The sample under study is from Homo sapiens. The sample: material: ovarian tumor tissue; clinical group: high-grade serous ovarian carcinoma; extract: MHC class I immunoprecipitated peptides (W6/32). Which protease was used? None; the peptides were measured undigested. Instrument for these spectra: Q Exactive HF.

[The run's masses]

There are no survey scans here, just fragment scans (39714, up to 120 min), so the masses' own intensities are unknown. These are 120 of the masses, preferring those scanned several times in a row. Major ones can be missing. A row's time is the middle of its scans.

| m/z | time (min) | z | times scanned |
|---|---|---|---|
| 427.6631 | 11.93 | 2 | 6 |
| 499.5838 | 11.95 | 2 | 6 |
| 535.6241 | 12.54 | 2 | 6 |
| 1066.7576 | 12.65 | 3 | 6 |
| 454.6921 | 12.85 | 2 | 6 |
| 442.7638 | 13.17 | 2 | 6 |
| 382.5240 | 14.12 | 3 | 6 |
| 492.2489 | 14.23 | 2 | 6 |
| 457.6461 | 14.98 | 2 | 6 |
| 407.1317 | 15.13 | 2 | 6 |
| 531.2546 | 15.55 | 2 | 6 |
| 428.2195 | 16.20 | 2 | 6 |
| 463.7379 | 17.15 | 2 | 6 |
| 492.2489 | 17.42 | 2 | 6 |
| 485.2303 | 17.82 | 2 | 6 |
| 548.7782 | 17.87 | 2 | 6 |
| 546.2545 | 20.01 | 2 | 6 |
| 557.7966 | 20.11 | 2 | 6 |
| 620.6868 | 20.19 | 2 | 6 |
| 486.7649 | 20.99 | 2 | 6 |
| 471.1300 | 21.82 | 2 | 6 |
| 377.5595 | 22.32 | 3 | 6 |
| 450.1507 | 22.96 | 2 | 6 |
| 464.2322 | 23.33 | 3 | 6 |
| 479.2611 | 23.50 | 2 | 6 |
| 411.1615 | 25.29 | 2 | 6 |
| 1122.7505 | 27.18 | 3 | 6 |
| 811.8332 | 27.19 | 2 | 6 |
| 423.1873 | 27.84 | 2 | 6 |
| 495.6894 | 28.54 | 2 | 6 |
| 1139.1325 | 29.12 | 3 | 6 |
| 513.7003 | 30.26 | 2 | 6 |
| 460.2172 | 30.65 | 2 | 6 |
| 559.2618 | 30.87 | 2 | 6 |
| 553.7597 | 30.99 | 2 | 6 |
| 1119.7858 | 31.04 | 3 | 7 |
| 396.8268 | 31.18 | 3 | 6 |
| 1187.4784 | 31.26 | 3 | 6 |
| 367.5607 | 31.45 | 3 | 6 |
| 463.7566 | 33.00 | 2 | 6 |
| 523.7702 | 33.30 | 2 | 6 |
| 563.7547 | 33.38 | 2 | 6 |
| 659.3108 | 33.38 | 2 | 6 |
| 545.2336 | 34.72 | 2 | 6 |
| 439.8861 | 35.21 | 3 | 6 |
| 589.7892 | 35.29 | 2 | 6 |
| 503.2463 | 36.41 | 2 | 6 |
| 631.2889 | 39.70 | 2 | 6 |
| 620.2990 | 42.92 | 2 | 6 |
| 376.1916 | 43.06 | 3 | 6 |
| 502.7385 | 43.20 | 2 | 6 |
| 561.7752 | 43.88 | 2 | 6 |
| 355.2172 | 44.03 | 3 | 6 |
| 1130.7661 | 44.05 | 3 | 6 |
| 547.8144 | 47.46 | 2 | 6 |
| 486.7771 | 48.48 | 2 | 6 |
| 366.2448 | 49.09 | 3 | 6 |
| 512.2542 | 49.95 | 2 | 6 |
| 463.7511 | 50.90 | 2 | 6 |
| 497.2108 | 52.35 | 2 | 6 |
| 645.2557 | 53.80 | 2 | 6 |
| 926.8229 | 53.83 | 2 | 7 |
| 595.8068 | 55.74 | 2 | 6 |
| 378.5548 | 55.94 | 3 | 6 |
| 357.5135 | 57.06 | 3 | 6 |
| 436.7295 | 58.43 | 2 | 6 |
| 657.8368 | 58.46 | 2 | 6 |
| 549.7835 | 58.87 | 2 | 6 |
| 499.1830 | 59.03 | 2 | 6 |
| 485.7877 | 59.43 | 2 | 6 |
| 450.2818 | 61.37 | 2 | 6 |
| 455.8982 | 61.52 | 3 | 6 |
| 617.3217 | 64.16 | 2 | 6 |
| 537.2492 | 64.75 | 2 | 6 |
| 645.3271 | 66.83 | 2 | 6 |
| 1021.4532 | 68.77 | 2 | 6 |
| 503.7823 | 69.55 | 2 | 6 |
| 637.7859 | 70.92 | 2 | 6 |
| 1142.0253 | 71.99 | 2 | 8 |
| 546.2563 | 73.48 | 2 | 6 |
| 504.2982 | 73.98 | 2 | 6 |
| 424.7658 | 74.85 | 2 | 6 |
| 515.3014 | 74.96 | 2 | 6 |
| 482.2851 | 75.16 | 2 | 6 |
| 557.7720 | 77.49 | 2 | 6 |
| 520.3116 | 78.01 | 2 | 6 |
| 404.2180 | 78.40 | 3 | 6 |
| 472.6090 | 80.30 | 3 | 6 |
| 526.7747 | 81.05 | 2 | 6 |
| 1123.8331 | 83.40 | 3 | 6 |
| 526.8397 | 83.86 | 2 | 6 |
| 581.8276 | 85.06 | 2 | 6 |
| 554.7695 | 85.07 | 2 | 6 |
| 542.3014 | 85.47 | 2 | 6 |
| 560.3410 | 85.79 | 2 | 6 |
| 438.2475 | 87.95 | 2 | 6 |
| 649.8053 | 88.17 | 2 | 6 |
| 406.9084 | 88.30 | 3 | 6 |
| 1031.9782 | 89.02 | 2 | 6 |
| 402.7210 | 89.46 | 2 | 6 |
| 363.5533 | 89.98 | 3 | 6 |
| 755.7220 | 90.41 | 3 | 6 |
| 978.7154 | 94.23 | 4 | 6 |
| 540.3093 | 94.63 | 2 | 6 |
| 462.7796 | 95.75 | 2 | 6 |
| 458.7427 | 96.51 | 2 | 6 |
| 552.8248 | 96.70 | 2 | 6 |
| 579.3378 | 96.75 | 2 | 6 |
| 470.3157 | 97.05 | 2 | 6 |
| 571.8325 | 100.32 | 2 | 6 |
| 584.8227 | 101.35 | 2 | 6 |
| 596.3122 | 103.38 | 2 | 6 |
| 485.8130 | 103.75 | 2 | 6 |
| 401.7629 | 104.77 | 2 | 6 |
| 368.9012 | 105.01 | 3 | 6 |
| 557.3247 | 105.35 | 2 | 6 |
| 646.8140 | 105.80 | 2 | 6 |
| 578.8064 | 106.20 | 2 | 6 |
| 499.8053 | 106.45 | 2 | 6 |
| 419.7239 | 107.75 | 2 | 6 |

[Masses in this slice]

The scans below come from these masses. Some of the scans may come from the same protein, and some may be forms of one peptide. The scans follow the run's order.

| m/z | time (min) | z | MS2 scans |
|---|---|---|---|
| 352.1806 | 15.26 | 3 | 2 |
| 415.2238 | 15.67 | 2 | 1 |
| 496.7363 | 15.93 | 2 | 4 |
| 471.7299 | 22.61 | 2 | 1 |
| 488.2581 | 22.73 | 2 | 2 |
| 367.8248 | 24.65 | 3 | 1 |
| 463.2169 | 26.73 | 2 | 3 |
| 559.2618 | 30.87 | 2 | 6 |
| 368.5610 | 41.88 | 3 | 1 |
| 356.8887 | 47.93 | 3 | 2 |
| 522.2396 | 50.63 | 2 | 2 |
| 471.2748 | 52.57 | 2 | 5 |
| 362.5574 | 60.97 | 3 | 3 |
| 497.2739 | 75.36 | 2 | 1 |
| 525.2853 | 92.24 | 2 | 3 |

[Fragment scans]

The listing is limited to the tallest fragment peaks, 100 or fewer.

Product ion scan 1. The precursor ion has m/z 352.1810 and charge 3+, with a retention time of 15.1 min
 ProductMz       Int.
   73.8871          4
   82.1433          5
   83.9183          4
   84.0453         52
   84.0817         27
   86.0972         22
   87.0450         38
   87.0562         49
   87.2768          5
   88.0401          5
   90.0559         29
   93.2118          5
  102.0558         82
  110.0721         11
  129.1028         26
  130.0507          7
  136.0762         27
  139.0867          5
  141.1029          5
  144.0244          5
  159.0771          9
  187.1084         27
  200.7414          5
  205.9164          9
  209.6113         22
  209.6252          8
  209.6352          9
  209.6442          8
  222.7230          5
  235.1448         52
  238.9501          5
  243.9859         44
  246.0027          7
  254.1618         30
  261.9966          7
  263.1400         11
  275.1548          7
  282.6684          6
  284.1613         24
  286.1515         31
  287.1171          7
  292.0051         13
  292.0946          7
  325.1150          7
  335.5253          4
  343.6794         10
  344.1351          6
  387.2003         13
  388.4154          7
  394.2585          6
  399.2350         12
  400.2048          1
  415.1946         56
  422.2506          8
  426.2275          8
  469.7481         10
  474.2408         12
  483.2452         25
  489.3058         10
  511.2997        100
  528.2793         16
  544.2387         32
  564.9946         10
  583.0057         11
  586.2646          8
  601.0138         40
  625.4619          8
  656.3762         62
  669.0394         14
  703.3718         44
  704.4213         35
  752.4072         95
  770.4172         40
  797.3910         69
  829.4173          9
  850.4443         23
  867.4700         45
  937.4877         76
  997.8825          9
Annotation: {"90.0559": "y1 +A", "187.1084": "y2 +P", "284.1613": "y3 +P", "511.2997": "y5 +RA", "415.1946": "b3 +EER", "544.2387": "b4 +E", "483.2452": "b8^2+", "474.2408": "b8-H2O^2+", "102.0558": "a1", "387.2003": "a3", "422.2506": "internal-RAPP", "84.0453": "imm(E-H2O)"}
Possible identities: {"EERERAPPA": "fairly high"}
Protein: Protein FAM171A2 (FAM171A2, A8MVW0)

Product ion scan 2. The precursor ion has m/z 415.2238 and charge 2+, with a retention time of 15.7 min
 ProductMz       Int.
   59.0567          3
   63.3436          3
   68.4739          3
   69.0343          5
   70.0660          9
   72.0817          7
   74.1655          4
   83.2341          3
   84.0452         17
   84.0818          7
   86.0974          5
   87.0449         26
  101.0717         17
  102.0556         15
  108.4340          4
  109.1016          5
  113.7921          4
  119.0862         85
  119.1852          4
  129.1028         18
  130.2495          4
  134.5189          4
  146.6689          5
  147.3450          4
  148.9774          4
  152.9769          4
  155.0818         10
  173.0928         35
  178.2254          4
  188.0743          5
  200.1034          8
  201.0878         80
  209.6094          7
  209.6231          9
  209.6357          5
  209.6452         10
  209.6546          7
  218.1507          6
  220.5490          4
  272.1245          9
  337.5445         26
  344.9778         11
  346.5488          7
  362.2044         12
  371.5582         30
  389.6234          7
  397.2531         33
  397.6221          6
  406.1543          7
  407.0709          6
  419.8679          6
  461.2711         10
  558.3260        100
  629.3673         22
Annotation: {"218.1507": "y2 +KA", "362.2044": "y4 +GS", "461.2711": "y5 +V", "558.3260": "y6 +P", "629.3673": "y7 +A", "201.0878": "b2 +AE", "272.1245": "b3 +A", "173.0928": "a2", "70.0660": "imm(P)", "72.0817": "imm(V)", "84.0452": "imm(E-H2O)", "84.0818": "imm(K-NH3)", "102.0556": "imm(E)"}
Possible identities: {"AEAPVGSKA": "high"}
Protein: Bromodomain-containing protein 8 (BRD8, Q9H0E9)

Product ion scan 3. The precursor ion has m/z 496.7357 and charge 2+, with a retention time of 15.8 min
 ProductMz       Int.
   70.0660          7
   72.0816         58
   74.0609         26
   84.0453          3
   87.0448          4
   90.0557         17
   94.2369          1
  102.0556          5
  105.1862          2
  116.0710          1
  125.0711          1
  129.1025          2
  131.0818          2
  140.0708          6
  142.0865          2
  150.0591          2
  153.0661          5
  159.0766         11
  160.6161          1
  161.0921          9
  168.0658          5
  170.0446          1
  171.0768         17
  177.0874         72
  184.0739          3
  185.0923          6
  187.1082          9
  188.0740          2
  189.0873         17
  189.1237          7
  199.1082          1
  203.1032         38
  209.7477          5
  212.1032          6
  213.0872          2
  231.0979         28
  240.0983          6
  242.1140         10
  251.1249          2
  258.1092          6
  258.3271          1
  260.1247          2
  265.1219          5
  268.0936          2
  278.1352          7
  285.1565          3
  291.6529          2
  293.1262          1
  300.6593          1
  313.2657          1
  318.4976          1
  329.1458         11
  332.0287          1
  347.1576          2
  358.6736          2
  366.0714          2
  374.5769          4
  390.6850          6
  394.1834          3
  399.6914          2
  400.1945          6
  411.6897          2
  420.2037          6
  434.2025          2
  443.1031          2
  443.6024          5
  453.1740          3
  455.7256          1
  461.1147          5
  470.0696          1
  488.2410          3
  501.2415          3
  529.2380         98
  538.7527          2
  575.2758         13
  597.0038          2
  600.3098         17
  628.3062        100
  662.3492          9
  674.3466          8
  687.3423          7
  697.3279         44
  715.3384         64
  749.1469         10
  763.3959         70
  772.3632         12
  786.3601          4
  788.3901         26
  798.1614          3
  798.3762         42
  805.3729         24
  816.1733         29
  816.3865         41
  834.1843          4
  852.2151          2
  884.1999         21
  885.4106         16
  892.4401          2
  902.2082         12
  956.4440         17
Annotation: {"90.0557": "y1 +A", "177.0874": "y2 +S", "278.1352": "y3 +T", "400.1945": "b3 +REN", "529.2380": "b4 +E", "265.1219": "b4^2+", "628.3062": "b5 +V", "715.3384": "b6 +S", "816.3865": "b7 +T", "159.0766": "y2-H2O", "260.1247": "y3-H2O", "347.1576": "y4-H2O", "697.3279": "b6-H2O", "798.3762": "b7-H2O", "399.6914": "b7-H2O^2+", "885.4106": "b8-H2O", "501.2415": "a4", "600.3098": "a5", "687.3423": "a6", "788.3901": "a7", "161.0921": "internal-ST-CO", "171.0768": "internal-ST-H2O", "187.1082": "internal-VS", "189.0873": "internal-ST", "72.0816": "imm(V)", "74.0609": "imm(T)", "84.0453": "imm(E-H2O)", "102.0556": "imm(E)"}
Possible identities: {"RENEVSTSA": "high"}
Protein: Chromodomain-helicase-DNA-binding protein 2 (CHD2, O14647)

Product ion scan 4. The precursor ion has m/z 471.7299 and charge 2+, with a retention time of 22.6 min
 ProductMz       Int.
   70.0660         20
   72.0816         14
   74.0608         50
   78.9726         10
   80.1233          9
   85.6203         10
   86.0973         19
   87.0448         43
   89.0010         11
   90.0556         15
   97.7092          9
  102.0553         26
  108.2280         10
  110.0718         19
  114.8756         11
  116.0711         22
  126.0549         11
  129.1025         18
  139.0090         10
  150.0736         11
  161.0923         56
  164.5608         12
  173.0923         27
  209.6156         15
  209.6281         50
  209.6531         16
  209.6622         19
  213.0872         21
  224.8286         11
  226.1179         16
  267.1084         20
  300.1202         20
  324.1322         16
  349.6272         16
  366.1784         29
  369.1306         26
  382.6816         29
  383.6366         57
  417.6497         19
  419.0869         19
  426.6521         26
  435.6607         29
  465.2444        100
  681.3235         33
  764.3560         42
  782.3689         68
Annotation: {"90.0556": "y1 +A", "161.0923": "y2 +A", "267.1084": "b2 +HE", "366.1784": "b3 +V", "465.2444": "b4 +V", "681.3235": "b6 +SE", "782.3689": "b7 +T", "764.3560": "b7-H2O", "382.6816": "b7-H2O^2+", "72.0816": "imm(V)", "74.0608": "imm(T)", "102.0553": "imm(E)", "110.0718": "imm(H)"}
Possible identities: {"HEVVSETAA": "high"}
Protein: Protein MON2 homolog (MON2, Q7Z3U7)

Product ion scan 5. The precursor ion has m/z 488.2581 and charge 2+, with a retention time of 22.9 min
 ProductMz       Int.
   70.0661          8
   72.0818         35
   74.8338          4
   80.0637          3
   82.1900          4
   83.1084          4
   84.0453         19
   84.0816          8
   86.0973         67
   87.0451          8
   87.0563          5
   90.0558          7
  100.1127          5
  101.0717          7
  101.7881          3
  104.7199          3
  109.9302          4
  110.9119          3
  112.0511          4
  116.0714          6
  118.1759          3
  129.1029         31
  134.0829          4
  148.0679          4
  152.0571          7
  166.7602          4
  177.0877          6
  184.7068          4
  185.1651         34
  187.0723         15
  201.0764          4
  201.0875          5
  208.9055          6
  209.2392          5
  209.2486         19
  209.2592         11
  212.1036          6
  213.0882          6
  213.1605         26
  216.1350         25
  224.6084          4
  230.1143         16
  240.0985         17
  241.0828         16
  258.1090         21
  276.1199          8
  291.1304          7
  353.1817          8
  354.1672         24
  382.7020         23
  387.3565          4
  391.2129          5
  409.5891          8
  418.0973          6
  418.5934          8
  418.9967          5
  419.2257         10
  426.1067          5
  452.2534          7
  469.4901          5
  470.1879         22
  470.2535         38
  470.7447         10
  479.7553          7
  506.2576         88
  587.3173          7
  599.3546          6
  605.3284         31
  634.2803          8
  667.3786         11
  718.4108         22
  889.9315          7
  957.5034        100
Annotation: {"90.0558": "y1 +A", "177.0877": "y2 +S", "291.1304": "y3 +N", "419.2257": "y4 +K", "506.2576": "y5 +S", "605.3284": "y6 +V", "718.4108": "y7 +L", "258.1090": "b2 +QE", "587.3173": "y6-H2O", "240.0985": "b2-H2O", "241.0828": "b2-NH3", "353.1817": "b3-H2O", "354.1672": "b3-NH3", "452.2534": "b4-H2O", "667.3786": "b6-H2O", "391.2129": "b7-H2O^2+", "101.0717": "a1", "230.1143": "a2", "185.1651": "internal-LV-CO", "213.1605": "internal-LV", "216.1350": "internal-SK", "72.0818": "imm(V)", "84.0453": "imm(E-H2O)", "84.0816": "imm(K-NH3)", "86.0973": "imm(L/I)", "87.0563": "imm(N)"}
Possible identities: {"QELVSKNSA": "high"}
Protein: Nesprin-2 (SYNE2, Q8WXH0)

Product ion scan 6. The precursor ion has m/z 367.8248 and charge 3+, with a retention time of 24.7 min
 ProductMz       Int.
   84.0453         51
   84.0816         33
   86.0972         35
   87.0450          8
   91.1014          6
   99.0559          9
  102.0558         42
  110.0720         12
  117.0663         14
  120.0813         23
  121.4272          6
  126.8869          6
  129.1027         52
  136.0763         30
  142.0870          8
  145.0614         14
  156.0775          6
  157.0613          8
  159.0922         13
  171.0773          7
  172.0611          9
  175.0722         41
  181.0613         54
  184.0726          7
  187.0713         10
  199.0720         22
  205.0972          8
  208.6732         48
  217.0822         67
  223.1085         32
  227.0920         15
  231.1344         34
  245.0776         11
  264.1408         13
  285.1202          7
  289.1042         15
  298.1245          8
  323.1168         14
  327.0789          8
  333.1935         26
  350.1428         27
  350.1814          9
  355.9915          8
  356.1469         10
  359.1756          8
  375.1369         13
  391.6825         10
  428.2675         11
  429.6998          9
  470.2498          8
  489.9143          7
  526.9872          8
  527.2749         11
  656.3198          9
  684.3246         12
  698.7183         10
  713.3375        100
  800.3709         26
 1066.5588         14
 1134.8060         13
Annotation: {"205.0972": "y1 +W", "333.1935": "y2 +K", "470.2498": "y3 +H", "527.2749": "y4 +G", "264.1408": "y4^2+", "656.3198": "y5 +E", "713.3375": "y6 +G", "800.3709": "y7 +S", "245.0776": "b2 +DE", "391.6825": "y7-H2O^2+", "217.0822": "a2", "84.0453": "imm(E-H2O)", "84.0816": "imm(K-NH3)", "102.0558": "imm(E)", "110.0720": "imm(H)", "159.0922": "imm(W)"}
Possible identities: {"DEGSGEGHKW": "high"}
Protein: Ubiquitin carboxyl-terminal hydrolase 47 (USP47, Q96K76)

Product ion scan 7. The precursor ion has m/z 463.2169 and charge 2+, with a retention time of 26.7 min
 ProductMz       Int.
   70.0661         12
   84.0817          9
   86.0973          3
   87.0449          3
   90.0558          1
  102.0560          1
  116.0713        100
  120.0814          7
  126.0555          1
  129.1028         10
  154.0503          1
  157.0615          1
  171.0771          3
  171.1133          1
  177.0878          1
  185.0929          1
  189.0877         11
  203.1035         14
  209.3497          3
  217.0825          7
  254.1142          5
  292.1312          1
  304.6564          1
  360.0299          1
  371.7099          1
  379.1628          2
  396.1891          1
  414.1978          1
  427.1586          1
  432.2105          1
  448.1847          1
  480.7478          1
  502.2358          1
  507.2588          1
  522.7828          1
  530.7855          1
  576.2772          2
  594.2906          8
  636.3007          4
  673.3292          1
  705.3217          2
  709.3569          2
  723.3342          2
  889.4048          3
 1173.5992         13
Annotation: {"116.0713": "y1 +P", "203.1035": "y2 +S", "709.3569": "y7", "217.0825": "b2 +SE", "432.2105": "b4 +KS", "636.3007": "b6 +GF", "723.3342": "b7 +S", "185.0929": "y2-H2O", "414.1978": "b4-H2O", "705.3217": "b7-H2O", "189.0877": "a2", "292.1312": "internal-SGF", "379.1628": "internal-SGFS", "70.0661": "imm(P)", "84.0817": "imm(K-NH3)", "102.0560": "imm(E)", "120.0814": "imm(F)"}
Possible identities: {"SEKSGFSSP": "high"}
Protein: Nuclear factor 1 A-type (NFIA, Q12857)

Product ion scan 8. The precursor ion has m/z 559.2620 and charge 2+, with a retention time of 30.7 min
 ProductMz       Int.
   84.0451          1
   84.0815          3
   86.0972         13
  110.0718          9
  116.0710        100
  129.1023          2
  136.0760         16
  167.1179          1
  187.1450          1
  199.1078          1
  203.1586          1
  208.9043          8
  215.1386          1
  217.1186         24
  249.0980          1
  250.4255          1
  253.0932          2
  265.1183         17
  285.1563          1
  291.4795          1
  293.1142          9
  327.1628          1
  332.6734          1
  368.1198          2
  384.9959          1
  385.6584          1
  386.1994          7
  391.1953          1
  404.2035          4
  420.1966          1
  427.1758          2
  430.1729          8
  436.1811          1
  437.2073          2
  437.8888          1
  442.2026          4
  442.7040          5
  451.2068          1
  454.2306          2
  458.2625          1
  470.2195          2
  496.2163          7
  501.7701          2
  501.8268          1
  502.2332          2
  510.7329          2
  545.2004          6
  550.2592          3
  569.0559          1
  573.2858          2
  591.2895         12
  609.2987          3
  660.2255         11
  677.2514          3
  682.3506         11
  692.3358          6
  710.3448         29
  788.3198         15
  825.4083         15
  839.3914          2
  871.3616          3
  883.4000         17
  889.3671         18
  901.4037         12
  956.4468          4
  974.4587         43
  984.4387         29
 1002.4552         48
Annotation: {"116.0710": "y1 +P", "217.1186": "y2 +T", "825.4083": "y7", "293.1142": "b2 +YE", "430.1729": "b3 +H", "545.2004": "b4 +D", "660.2255": "b5 +D", "788.3198": "b6 +K", "901.4037": "b7 +L", "451.2068": "b7^2+", "1002.4552": "b8 +T", "199.1078": "y2-H2O", "404.2035": "y7-H2O^2+", "385.6584": "b6-H2O^2+", "883.4000": "b7-H2O", "442.2026": "b7-H2O^2+", "984.4387": "b8-H2O", "265.1183": "a2", "974.4587": "a8", "550.2592": "parent-H2O^2+", "187.1450": "internal-LT-CO", "215.1386": "internal-LT", "253.0932": "internal-HD", "368.1198": "internal-HDD", "458.2625": "internal-DKLT", "496.2163": "internal-HDDK", "84.0451": "imm(E-H2O)", "84.0815": "imm(K-NH3)", "86.0972": "imm(L/I)", "110.0718": "imm(H)", "136.0760": "imm(Y)"}
Possible identities: {"YEHDDKLTP": "high"}
Protein: Radixin (RDX, P35241)

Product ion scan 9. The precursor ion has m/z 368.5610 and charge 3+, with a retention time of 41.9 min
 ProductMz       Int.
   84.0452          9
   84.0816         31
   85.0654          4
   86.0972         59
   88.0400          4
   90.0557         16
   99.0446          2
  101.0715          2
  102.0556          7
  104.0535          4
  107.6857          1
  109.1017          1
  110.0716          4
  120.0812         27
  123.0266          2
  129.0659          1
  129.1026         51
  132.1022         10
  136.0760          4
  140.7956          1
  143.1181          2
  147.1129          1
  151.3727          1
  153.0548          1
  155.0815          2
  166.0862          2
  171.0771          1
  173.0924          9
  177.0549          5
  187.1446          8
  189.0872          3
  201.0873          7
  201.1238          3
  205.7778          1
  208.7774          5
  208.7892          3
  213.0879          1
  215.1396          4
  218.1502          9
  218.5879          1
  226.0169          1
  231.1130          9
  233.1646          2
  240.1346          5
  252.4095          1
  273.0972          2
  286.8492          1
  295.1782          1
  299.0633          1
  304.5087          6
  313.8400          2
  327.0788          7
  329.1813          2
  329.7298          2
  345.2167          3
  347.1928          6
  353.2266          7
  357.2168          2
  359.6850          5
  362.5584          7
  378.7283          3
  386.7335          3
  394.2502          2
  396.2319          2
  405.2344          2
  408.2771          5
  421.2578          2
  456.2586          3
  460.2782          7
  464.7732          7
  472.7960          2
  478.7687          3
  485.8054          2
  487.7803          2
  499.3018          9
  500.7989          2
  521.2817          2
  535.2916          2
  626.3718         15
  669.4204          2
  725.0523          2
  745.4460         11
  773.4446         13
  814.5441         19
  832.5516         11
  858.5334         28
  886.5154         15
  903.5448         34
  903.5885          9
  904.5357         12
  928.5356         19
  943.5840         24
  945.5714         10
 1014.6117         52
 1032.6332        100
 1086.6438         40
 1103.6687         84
Annotation: {"90.0557": "y1 +A", "218.1502": "y2 +K", "903.5885": "y7", "1032.6332": "y8 +E", "201.0873": "b2 +AE", "626.3718": "b5 +IRR", "773.4446": "b6 +F", "886.5154": "b7 +I", "1014.6117": "b8 +K", "201.1238": "y2-NH3", "499.3018": "b8-NH3^2+", "173.0924": "a2", "745.4460": "a6", "858.5334": "a7", "362.5584": "parent-H2O^3+", "1103.6687": "parent", "460.2782": "internal-RRF", "84.0452": "imm(E-H2O)", "84.0816": "imm(K-NH3)", "86.0972": "imm(L/I)", "102.0556": "imm(E)", "120.0812": "imm(F)"}
Possible identities: {"AEIRRFIKA": "fairly high"}
Protein: Chromodomain-helicase-DNA-binding protein 2 (CHD2, O14647)

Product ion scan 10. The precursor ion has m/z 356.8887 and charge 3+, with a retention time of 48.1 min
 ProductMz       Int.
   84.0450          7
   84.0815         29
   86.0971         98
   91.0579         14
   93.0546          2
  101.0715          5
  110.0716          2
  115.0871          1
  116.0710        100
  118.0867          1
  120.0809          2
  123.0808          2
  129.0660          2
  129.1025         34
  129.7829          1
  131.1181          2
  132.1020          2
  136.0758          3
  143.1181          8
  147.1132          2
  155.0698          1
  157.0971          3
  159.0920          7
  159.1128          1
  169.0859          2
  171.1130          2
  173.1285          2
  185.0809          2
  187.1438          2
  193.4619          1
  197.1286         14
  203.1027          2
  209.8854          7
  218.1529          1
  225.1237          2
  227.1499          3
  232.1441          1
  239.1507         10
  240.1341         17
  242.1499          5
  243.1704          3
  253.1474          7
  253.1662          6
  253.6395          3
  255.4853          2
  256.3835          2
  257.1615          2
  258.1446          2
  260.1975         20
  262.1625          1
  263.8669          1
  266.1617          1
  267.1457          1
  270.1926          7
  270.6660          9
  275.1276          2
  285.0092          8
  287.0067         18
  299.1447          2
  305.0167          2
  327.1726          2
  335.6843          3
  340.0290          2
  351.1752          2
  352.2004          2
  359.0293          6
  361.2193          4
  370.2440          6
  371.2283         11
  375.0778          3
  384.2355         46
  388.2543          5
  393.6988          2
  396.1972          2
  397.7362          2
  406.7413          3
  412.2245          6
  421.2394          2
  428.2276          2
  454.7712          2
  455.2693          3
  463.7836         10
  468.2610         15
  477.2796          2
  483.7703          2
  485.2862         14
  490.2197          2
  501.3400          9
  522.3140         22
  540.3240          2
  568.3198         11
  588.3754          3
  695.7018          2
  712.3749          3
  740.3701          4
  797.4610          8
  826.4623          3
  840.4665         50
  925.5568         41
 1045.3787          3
Annotation: {"132.1020": "y1 +L", "260.1975": "y2 +K", "388.2543": "y3 +Q", "501.3400": "y4 +I", "588.3754": "y5 +S", "270.1926": "b2 +LR", "384.2355": "b3 +N", "568.3198": "b5 +PS", "243.1704": "y2-NH3", "370.2440": "y3-H2O", "371.2283": "y3-NH3", "253.1662": "b2-NH3", "232.1441": "b4-H2O^2+", "540.3240": "a5", "84.0450": "imm(Q-NH3)", "84.0815": "imm(K-NH3)", "86.0971": "imm(L/I)", "101.0715": "imm(Q)"}
Possible identities: {"LRNPSIQKL": "high"}
Protein: Spondin-1 (SPON1, Q9HCB6)

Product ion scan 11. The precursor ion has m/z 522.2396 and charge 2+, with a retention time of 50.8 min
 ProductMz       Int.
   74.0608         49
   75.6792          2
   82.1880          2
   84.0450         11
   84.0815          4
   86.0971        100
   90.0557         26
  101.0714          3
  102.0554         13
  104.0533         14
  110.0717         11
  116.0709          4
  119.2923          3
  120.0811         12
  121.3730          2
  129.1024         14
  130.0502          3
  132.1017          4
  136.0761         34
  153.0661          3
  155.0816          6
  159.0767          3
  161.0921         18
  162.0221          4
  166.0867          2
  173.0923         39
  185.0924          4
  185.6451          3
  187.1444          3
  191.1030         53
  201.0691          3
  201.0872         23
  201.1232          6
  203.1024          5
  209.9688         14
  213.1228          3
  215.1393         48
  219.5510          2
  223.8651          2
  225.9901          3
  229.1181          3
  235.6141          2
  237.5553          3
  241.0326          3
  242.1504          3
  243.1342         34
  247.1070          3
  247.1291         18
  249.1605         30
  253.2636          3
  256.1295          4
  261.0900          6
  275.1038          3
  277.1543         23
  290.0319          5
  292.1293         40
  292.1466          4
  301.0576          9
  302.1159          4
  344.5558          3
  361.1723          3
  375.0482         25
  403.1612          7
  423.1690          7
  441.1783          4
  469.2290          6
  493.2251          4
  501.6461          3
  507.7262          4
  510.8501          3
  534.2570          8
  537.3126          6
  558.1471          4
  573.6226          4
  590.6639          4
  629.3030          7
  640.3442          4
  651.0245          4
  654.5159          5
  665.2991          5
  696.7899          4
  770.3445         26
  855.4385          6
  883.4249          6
Annotation: {"90.0557": "y1 +A", "191.1030": "y2 +T", "292.1466": "y3 +T", "243.1342": "b2 +LE", "534.2570": "b4 +YQ", "665.2991": "b5 +M", "173.0923": "y2-H2O", "361.1723": "y4-H2O", "215.1393": "a2", "185.0924": "internal-TT-H2O", "203.1024": "internal-TT", "292.1293": "internal-YQ", "423.1690": "internal-YQM", "74.0608": "imm(T)", "84.0450": "imm(E-H2O)", "86.0971": "imm(L/I)", "101.0714": "imm(Q)", "102.0554": "imm(E)", "104.0533": "imm(M)", "136.0761": "imm(Y)"}
Possible identities: {"LEYQMSTTA": "high"}
Protein: Junction plakoglobin (JUP, P14923)

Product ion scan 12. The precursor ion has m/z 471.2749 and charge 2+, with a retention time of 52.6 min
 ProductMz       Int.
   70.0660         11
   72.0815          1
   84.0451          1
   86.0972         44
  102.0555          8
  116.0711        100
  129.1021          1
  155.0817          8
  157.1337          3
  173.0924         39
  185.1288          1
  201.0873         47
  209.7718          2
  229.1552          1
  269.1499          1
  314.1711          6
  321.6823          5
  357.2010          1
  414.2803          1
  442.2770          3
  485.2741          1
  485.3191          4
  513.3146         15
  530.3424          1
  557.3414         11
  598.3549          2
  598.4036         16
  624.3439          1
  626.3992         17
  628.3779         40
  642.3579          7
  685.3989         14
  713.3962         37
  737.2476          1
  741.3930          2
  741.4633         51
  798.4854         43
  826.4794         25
Annotation: {"116.0711": "y1 +P", "229.1552": "y2 +L", "557.3414": "y5 +TRA", "628.3779": "y6 +A", "741.4633": "y7 +L", "201.0873": "b2 +AE", "314.1711": "b3 +L", "642.3579": "b6 +ATR", "321.6823": "b6^2+", "713.3962": "b7 +A", "357.2010": "b7^2+", "826.4794": "b8 +L", "624.3439": "b6-H2O", "173.0924": "a2", "685.3989": "a7", "798.4854": "a8", "157.1337": "internal-LA-CO", "185.1288": "internal-LA", "442.2770": "internal-LATR", "70.0660": "imm(P)", "84.0451": "imm(E-H2O)", "86.0972": "imm(L/I)", "102.0555": "imm(E)"}
Possible identities: {"AELATRALP": "low", "AELATRAIP": "low"}
Mass alone cannot separate the I and L versions.
Protein: Junction plakoglobin (JUP, P14923) (or a close relative)

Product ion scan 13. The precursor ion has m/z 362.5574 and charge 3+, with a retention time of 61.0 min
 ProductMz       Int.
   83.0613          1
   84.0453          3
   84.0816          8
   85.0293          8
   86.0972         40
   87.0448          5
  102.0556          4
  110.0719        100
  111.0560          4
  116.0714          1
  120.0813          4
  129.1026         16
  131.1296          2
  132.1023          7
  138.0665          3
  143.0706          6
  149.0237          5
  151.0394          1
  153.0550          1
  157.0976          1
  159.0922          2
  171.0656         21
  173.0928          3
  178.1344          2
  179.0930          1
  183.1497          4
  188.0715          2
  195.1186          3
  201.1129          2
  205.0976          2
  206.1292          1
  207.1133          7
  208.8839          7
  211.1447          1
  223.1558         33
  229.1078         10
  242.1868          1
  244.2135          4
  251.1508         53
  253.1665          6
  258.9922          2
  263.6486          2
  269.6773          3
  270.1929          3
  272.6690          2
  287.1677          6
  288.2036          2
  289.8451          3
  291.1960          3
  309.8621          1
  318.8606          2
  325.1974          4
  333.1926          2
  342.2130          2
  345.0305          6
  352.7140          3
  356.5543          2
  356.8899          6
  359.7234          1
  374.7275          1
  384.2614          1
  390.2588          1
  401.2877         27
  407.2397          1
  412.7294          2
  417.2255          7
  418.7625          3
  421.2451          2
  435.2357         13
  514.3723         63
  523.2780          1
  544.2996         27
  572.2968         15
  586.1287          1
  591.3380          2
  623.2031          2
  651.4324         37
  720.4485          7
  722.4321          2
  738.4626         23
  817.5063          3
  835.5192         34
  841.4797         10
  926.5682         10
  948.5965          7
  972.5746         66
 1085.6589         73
Annotation: {"132.1023": "y1 +L", "401.2877": "y3 +RI", "514.3723": "y4 +I", "651.4324": "y5 +H", "738.4626": "y6 +S", "835.5192": "y7 +P", "948.5965": "y8 +L", "251.1508": "b2 +HL", "435.2357": "b4 +PS", "572.2968": "b5 +H", "841.4797": "b7 +IR", "421.2451": "b7^2+", "384.2614": "y3-NH3", "720.4485": "y6-H2O", "817.5063": "y7-H2O", "417.2255": "b4-H2O", "412.7294": "b7-NH3^2+", "223.1558": "a2", "407.2397": "a4", "544.2996": "a5", "356.5543": "parent-H2O^3+", "1085.6589": "parent", "183.1497": "internal-LP-CO", "211.1447": "internal-LP", "270.1929": "internal-IR", "591.3380": "internal-PSHIR", "86.0972": "imm(L/I)", "110.0719": "imm(H)"}
Possible identities: {"HLPSHIRIL": "high"}
Protein: Pseudouridylate synthase 1 homolog (PUS1, Q9Y606)

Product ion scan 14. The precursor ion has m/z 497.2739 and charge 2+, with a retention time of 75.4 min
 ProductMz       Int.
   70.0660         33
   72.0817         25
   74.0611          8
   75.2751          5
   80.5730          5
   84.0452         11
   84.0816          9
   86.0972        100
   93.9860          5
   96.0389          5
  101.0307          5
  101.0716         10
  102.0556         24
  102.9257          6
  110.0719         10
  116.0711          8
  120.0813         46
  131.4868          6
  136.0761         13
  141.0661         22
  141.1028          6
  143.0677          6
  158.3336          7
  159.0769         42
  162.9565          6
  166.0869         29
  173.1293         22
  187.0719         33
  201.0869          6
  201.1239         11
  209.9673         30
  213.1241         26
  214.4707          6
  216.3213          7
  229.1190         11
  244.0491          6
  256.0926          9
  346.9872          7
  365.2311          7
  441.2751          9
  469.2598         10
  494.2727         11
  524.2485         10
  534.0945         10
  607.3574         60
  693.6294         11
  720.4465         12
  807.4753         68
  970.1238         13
Annotation: {"166.0869": "y1 +F", "494.2727": "y4 +RTA", "607.3574": "y5 +I", "720.4465": "y6 +L", "807.4753": "y7 +S", "187.0719": "b2 +GE", "256.0926": "b3-H2O", "159.0769": "a2", "173.1293": "internal-SL-CO", "201.1239": "internal-SL", "74.0611": "imm(T)", "84.0452": "imm(E-H2O)", "86.0972": "imm(L/I)", "102.0556": "imm(E)", "120.0813": "imm(F)"}
Possible identities: {"GESLIRTAF": "high"}
Protein: Protein MON2 homolog (MON2, Q7Z3U7)

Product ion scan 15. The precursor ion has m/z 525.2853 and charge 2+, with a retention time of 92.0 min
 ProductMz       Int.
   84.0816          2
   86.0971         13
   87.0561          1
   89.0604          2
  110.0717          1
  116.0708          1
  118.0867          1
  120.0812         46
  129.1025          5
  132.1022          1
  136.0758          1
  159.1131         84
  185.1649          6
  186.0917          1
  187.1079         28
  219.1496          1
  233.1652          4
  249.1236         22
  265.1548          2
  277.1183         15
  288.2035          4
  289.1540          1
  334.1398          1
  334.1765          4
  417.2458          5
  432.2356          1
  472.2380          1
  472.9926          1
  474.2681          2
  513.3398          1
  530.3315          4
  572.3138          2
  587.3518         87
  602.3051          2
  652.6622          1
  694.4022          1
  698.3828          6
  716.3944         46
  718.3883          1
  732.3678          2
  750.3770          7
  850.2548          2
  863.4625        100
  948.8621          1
Annotation: {"132.1022": "y1 +L", "288.2035": "y2 +R", "417.2458": "y3 +E", "530.3315": "y4 +L", "587.3518": "y5 +G", "716.3944": "y6 +E", "863.4625": "y7 +F", "432.2356": "y7^2+", "187.1079": "b2 +SV", "334.1765": "b3 +F", "698.3828": "y6-H2O", "159.1131": "a2", "249.1236": "internal-FE-CO", "277.1183": "internal-FE", "334.1398": "internal-FEG", "86.0971": "imm(L/I)", "120.0812": "imm(F)"}
Possible identities: {"SVFEGLERL": "high"}
Protein: Transforming growth factor beta activator LRRC33 (NRROS, Q86YC3)

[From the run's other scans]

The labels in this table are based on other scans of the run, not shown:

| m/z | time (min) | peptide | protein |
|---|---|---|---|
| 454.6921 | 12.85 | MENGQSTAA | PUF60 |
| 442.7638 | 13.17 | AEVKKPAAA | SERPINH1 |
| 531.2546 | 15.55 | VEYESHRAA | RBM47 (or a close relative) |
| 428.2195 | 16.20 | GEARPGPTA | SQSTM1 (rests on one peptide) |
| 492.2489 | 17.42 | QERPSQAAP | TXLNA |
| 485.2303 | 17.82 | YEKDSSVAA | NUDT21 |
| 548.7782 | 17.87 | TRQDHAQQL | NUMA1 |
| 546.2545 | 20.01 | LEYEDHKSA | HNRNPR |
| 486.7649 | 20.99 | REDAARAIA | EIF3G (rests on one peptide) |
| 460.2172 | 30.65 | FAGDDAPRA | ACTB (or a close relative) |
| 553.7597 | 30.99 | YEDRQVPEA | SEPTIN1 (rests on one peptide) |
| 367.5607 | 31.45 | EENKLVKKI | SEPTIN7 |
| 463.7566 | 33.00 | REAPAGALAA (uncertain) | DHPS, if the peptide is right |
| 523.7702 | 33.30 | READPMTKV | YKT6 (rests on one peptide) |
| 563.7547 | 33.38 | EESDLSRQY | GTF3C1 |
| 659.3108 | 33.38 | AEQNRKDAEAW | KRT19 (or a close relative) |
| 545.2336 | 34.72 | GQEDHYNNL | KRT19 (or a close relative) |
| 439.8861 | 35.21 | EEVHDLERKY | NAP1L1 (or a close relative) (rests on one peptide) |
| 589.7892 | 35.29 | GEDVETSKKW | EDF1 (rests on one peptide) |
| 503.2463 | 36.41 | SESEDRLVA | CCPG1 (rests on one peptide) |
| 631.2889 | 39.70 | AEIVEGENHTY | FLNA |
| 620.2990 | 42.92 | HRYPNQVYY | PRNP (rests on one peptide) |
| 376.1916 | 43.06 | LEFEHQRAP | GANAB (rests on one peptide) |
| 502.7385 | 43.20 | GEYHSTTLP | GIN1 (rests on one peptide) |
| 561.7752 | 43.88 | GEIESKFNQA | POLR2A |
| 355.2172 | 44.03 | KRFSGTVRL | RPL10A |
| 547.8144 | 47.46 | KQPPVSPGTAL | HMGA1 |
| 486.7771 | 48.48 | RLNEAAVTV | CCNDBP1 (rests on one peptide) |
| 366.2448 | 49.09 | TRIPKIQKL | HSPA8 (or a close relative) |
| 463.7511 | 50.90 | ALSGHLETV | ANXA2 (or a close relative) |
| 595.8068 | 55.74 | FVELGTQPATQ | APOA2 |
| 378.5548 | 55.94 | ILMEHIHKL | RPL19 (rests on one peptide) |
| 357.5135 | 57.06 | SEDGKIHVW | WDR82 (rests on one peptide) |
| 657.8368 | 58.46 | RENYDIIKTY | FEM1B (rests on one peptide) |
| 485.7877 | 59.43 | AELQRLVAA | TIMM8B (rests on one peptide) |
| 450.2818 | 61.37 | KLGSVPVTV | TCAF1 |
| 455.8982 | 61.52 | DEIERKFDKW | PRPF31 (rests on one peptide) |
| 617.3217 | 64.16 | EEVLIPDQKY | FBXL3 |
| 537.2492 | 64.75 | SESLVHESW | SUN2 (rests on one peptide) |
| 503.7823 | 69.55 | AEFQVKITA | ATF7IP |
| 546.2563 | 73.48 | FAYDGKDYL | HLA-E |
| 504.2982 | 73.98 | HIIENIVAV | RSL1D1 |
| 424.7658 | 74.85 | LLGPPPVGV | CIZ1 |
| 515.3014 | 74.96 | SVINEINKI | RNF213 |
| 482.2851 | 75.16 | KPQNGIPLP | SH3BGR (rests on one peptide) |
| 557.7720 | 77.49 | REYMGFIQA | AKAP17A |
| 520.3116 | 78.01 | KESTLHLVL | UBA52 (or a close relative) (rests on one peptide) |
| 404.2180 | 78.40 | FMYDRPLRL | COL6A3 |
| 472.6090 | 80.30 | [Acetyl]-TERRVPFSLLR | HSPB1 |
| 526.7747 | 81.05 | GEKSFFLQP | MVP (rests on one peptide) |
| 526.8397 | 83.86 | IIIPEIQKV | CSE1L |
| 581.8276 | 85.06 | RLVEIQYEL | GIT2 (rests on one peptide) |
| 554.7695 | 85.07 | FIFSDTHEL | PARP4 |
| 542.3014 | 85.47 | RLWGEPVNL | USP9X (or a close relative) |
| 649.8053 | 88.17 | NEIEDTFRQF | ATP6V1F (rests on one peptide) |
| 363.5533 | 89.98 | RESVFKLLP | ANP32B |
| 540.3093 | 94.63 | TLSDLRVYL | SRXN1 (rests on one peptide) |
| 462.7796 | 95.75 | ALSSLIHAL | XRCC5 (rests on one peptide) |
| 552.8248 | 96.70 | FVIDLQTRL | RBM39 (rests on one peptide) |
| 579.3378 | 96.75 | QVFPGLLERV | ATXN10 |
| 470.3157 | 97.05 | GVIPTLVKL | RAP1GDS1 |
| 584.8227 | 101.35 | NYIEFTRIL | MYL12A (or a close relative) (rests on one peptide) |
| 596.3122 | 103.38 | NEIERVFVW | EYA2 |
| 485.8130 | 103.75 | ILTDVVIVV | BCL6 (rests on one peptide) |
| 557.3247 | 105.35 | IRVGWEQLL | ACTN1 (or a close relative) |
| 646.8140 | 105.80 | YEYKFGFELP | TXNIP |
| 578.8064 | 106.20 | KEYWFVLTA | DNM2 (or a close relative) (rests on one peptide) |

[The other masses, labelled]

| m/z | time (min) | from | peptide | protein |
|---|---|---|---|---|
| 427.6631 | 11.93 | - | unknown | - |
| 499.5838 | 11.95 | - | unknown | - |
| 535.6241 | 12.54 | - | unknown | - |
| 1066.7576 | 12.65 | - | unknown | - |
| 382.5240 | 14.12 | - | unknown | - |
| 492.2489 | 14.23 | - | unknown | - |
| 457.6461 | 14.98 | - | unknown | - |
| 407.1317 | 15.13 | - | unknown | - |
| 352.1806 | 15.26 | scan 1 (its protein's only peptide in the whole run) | EERERAPPA | FAM171A2 (rests on one peptide) |
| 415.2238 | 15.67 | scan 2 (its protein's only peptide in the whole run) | AEAPVGSKA | BRD8 (rests on one peptide) |
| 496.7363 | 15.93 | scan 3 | RENEVSTSA | CHD2 |
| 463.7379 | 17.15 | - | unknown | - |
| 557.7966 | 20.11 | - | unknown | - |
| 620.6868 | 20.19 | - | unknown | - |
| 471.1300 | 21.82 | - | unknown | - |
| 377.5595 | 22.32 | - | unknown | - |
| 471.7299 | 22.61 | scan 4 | HEVVSETAA | MON2 |
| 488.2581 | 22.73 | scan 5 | QELVSKNSA | SYNE2 |
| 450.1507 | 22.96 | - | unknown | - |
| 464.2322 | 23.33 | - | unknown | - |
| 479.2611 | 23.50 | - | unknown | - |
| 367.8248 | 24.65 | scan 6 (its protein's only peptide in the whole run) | DEGSGEGHKW | USP47 (rests on one peptide) |
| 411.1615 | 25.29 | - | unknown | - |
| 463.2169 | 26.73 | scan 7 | SEKSGFSSP | NFIA |
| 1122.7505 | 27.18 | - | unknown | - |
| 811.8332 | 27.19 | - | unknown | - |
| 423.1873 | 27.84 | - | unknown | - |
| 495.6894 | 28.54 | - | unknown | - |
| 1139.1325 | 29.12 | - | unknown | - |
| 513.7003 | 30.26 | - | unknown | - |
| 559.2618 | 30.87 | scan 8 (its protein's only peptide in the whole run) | YEHDDKLTP | RDX (rests on one peptide) |
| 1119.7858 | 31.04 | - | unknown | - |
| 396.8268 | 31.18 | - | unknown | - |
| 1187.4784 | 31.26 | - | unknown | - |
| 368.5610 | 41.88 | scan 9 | AEIRRFIKA | CHD2 |
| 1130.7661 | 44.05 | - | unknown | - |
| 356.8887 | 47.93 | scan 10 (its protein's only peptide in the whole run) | LRNPSIQKL | SPON1 (rests on one peptide) |
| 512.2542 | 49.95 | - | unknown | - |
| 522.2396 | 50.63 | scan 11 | LEYQMSTTA | JUP |
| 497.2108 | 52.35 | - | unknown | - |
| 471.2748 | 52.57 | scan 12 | AELATRALP (I or L uncertain) | JUP (or a close relative) |
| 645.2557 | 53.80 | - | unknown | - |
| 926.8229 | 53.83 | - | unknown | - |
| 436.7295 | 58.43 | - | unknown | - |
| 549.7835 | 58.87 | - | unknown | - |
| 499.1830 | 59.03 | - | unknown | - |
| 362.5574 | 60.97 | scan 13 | HLPSHIRIL | PUS1 |
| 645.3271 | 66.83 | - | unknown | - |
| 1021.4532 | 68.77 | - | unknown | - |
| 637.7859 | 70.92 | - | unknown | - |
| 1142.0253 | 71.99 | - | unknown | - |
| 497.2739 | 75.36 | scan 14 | GESLIRTAF | MON2 |
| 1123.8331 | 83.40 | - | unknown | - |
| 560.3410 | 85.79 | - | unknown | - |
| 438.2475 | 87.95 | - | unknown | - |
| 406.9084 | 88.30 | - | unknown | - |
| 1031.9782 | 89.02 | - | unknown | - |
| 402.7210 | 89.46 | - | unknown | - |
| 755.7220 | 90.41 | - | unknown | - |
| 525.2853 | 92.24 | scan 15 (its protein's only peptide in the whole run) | SVFEGLERL | NRROS (rests on one peptide) |
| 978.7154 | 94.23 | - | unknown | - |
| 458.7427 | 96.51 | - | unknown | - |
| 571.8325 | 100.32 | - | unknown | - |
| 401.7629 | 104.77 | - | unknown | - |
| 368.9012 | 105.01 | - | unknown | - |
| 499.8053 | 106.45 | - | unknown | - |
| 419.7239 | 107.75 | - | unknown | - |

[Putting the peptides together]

- Scans 3 and 9: 2 peptides of Chromodomain-helicase-DNA-binding protein 2 (CHD2, O14647). These scans cover residues 1005-1013 and 1134-1142 of its 1828 residues.
- Scans 4 and 14: 2 peptides of Protein MON2 homolog (MON2, Q7Z3U7). These scans cover residues 96-104 and 918-926 of its 1717 residues.
- Scans 11 and 12: 2 peptides of Junction plakoglobin (JUP, P14923). These scans cover residues 72-80 and 137-145 of its 745 residues. 1 of the peptides could also come from a close relative.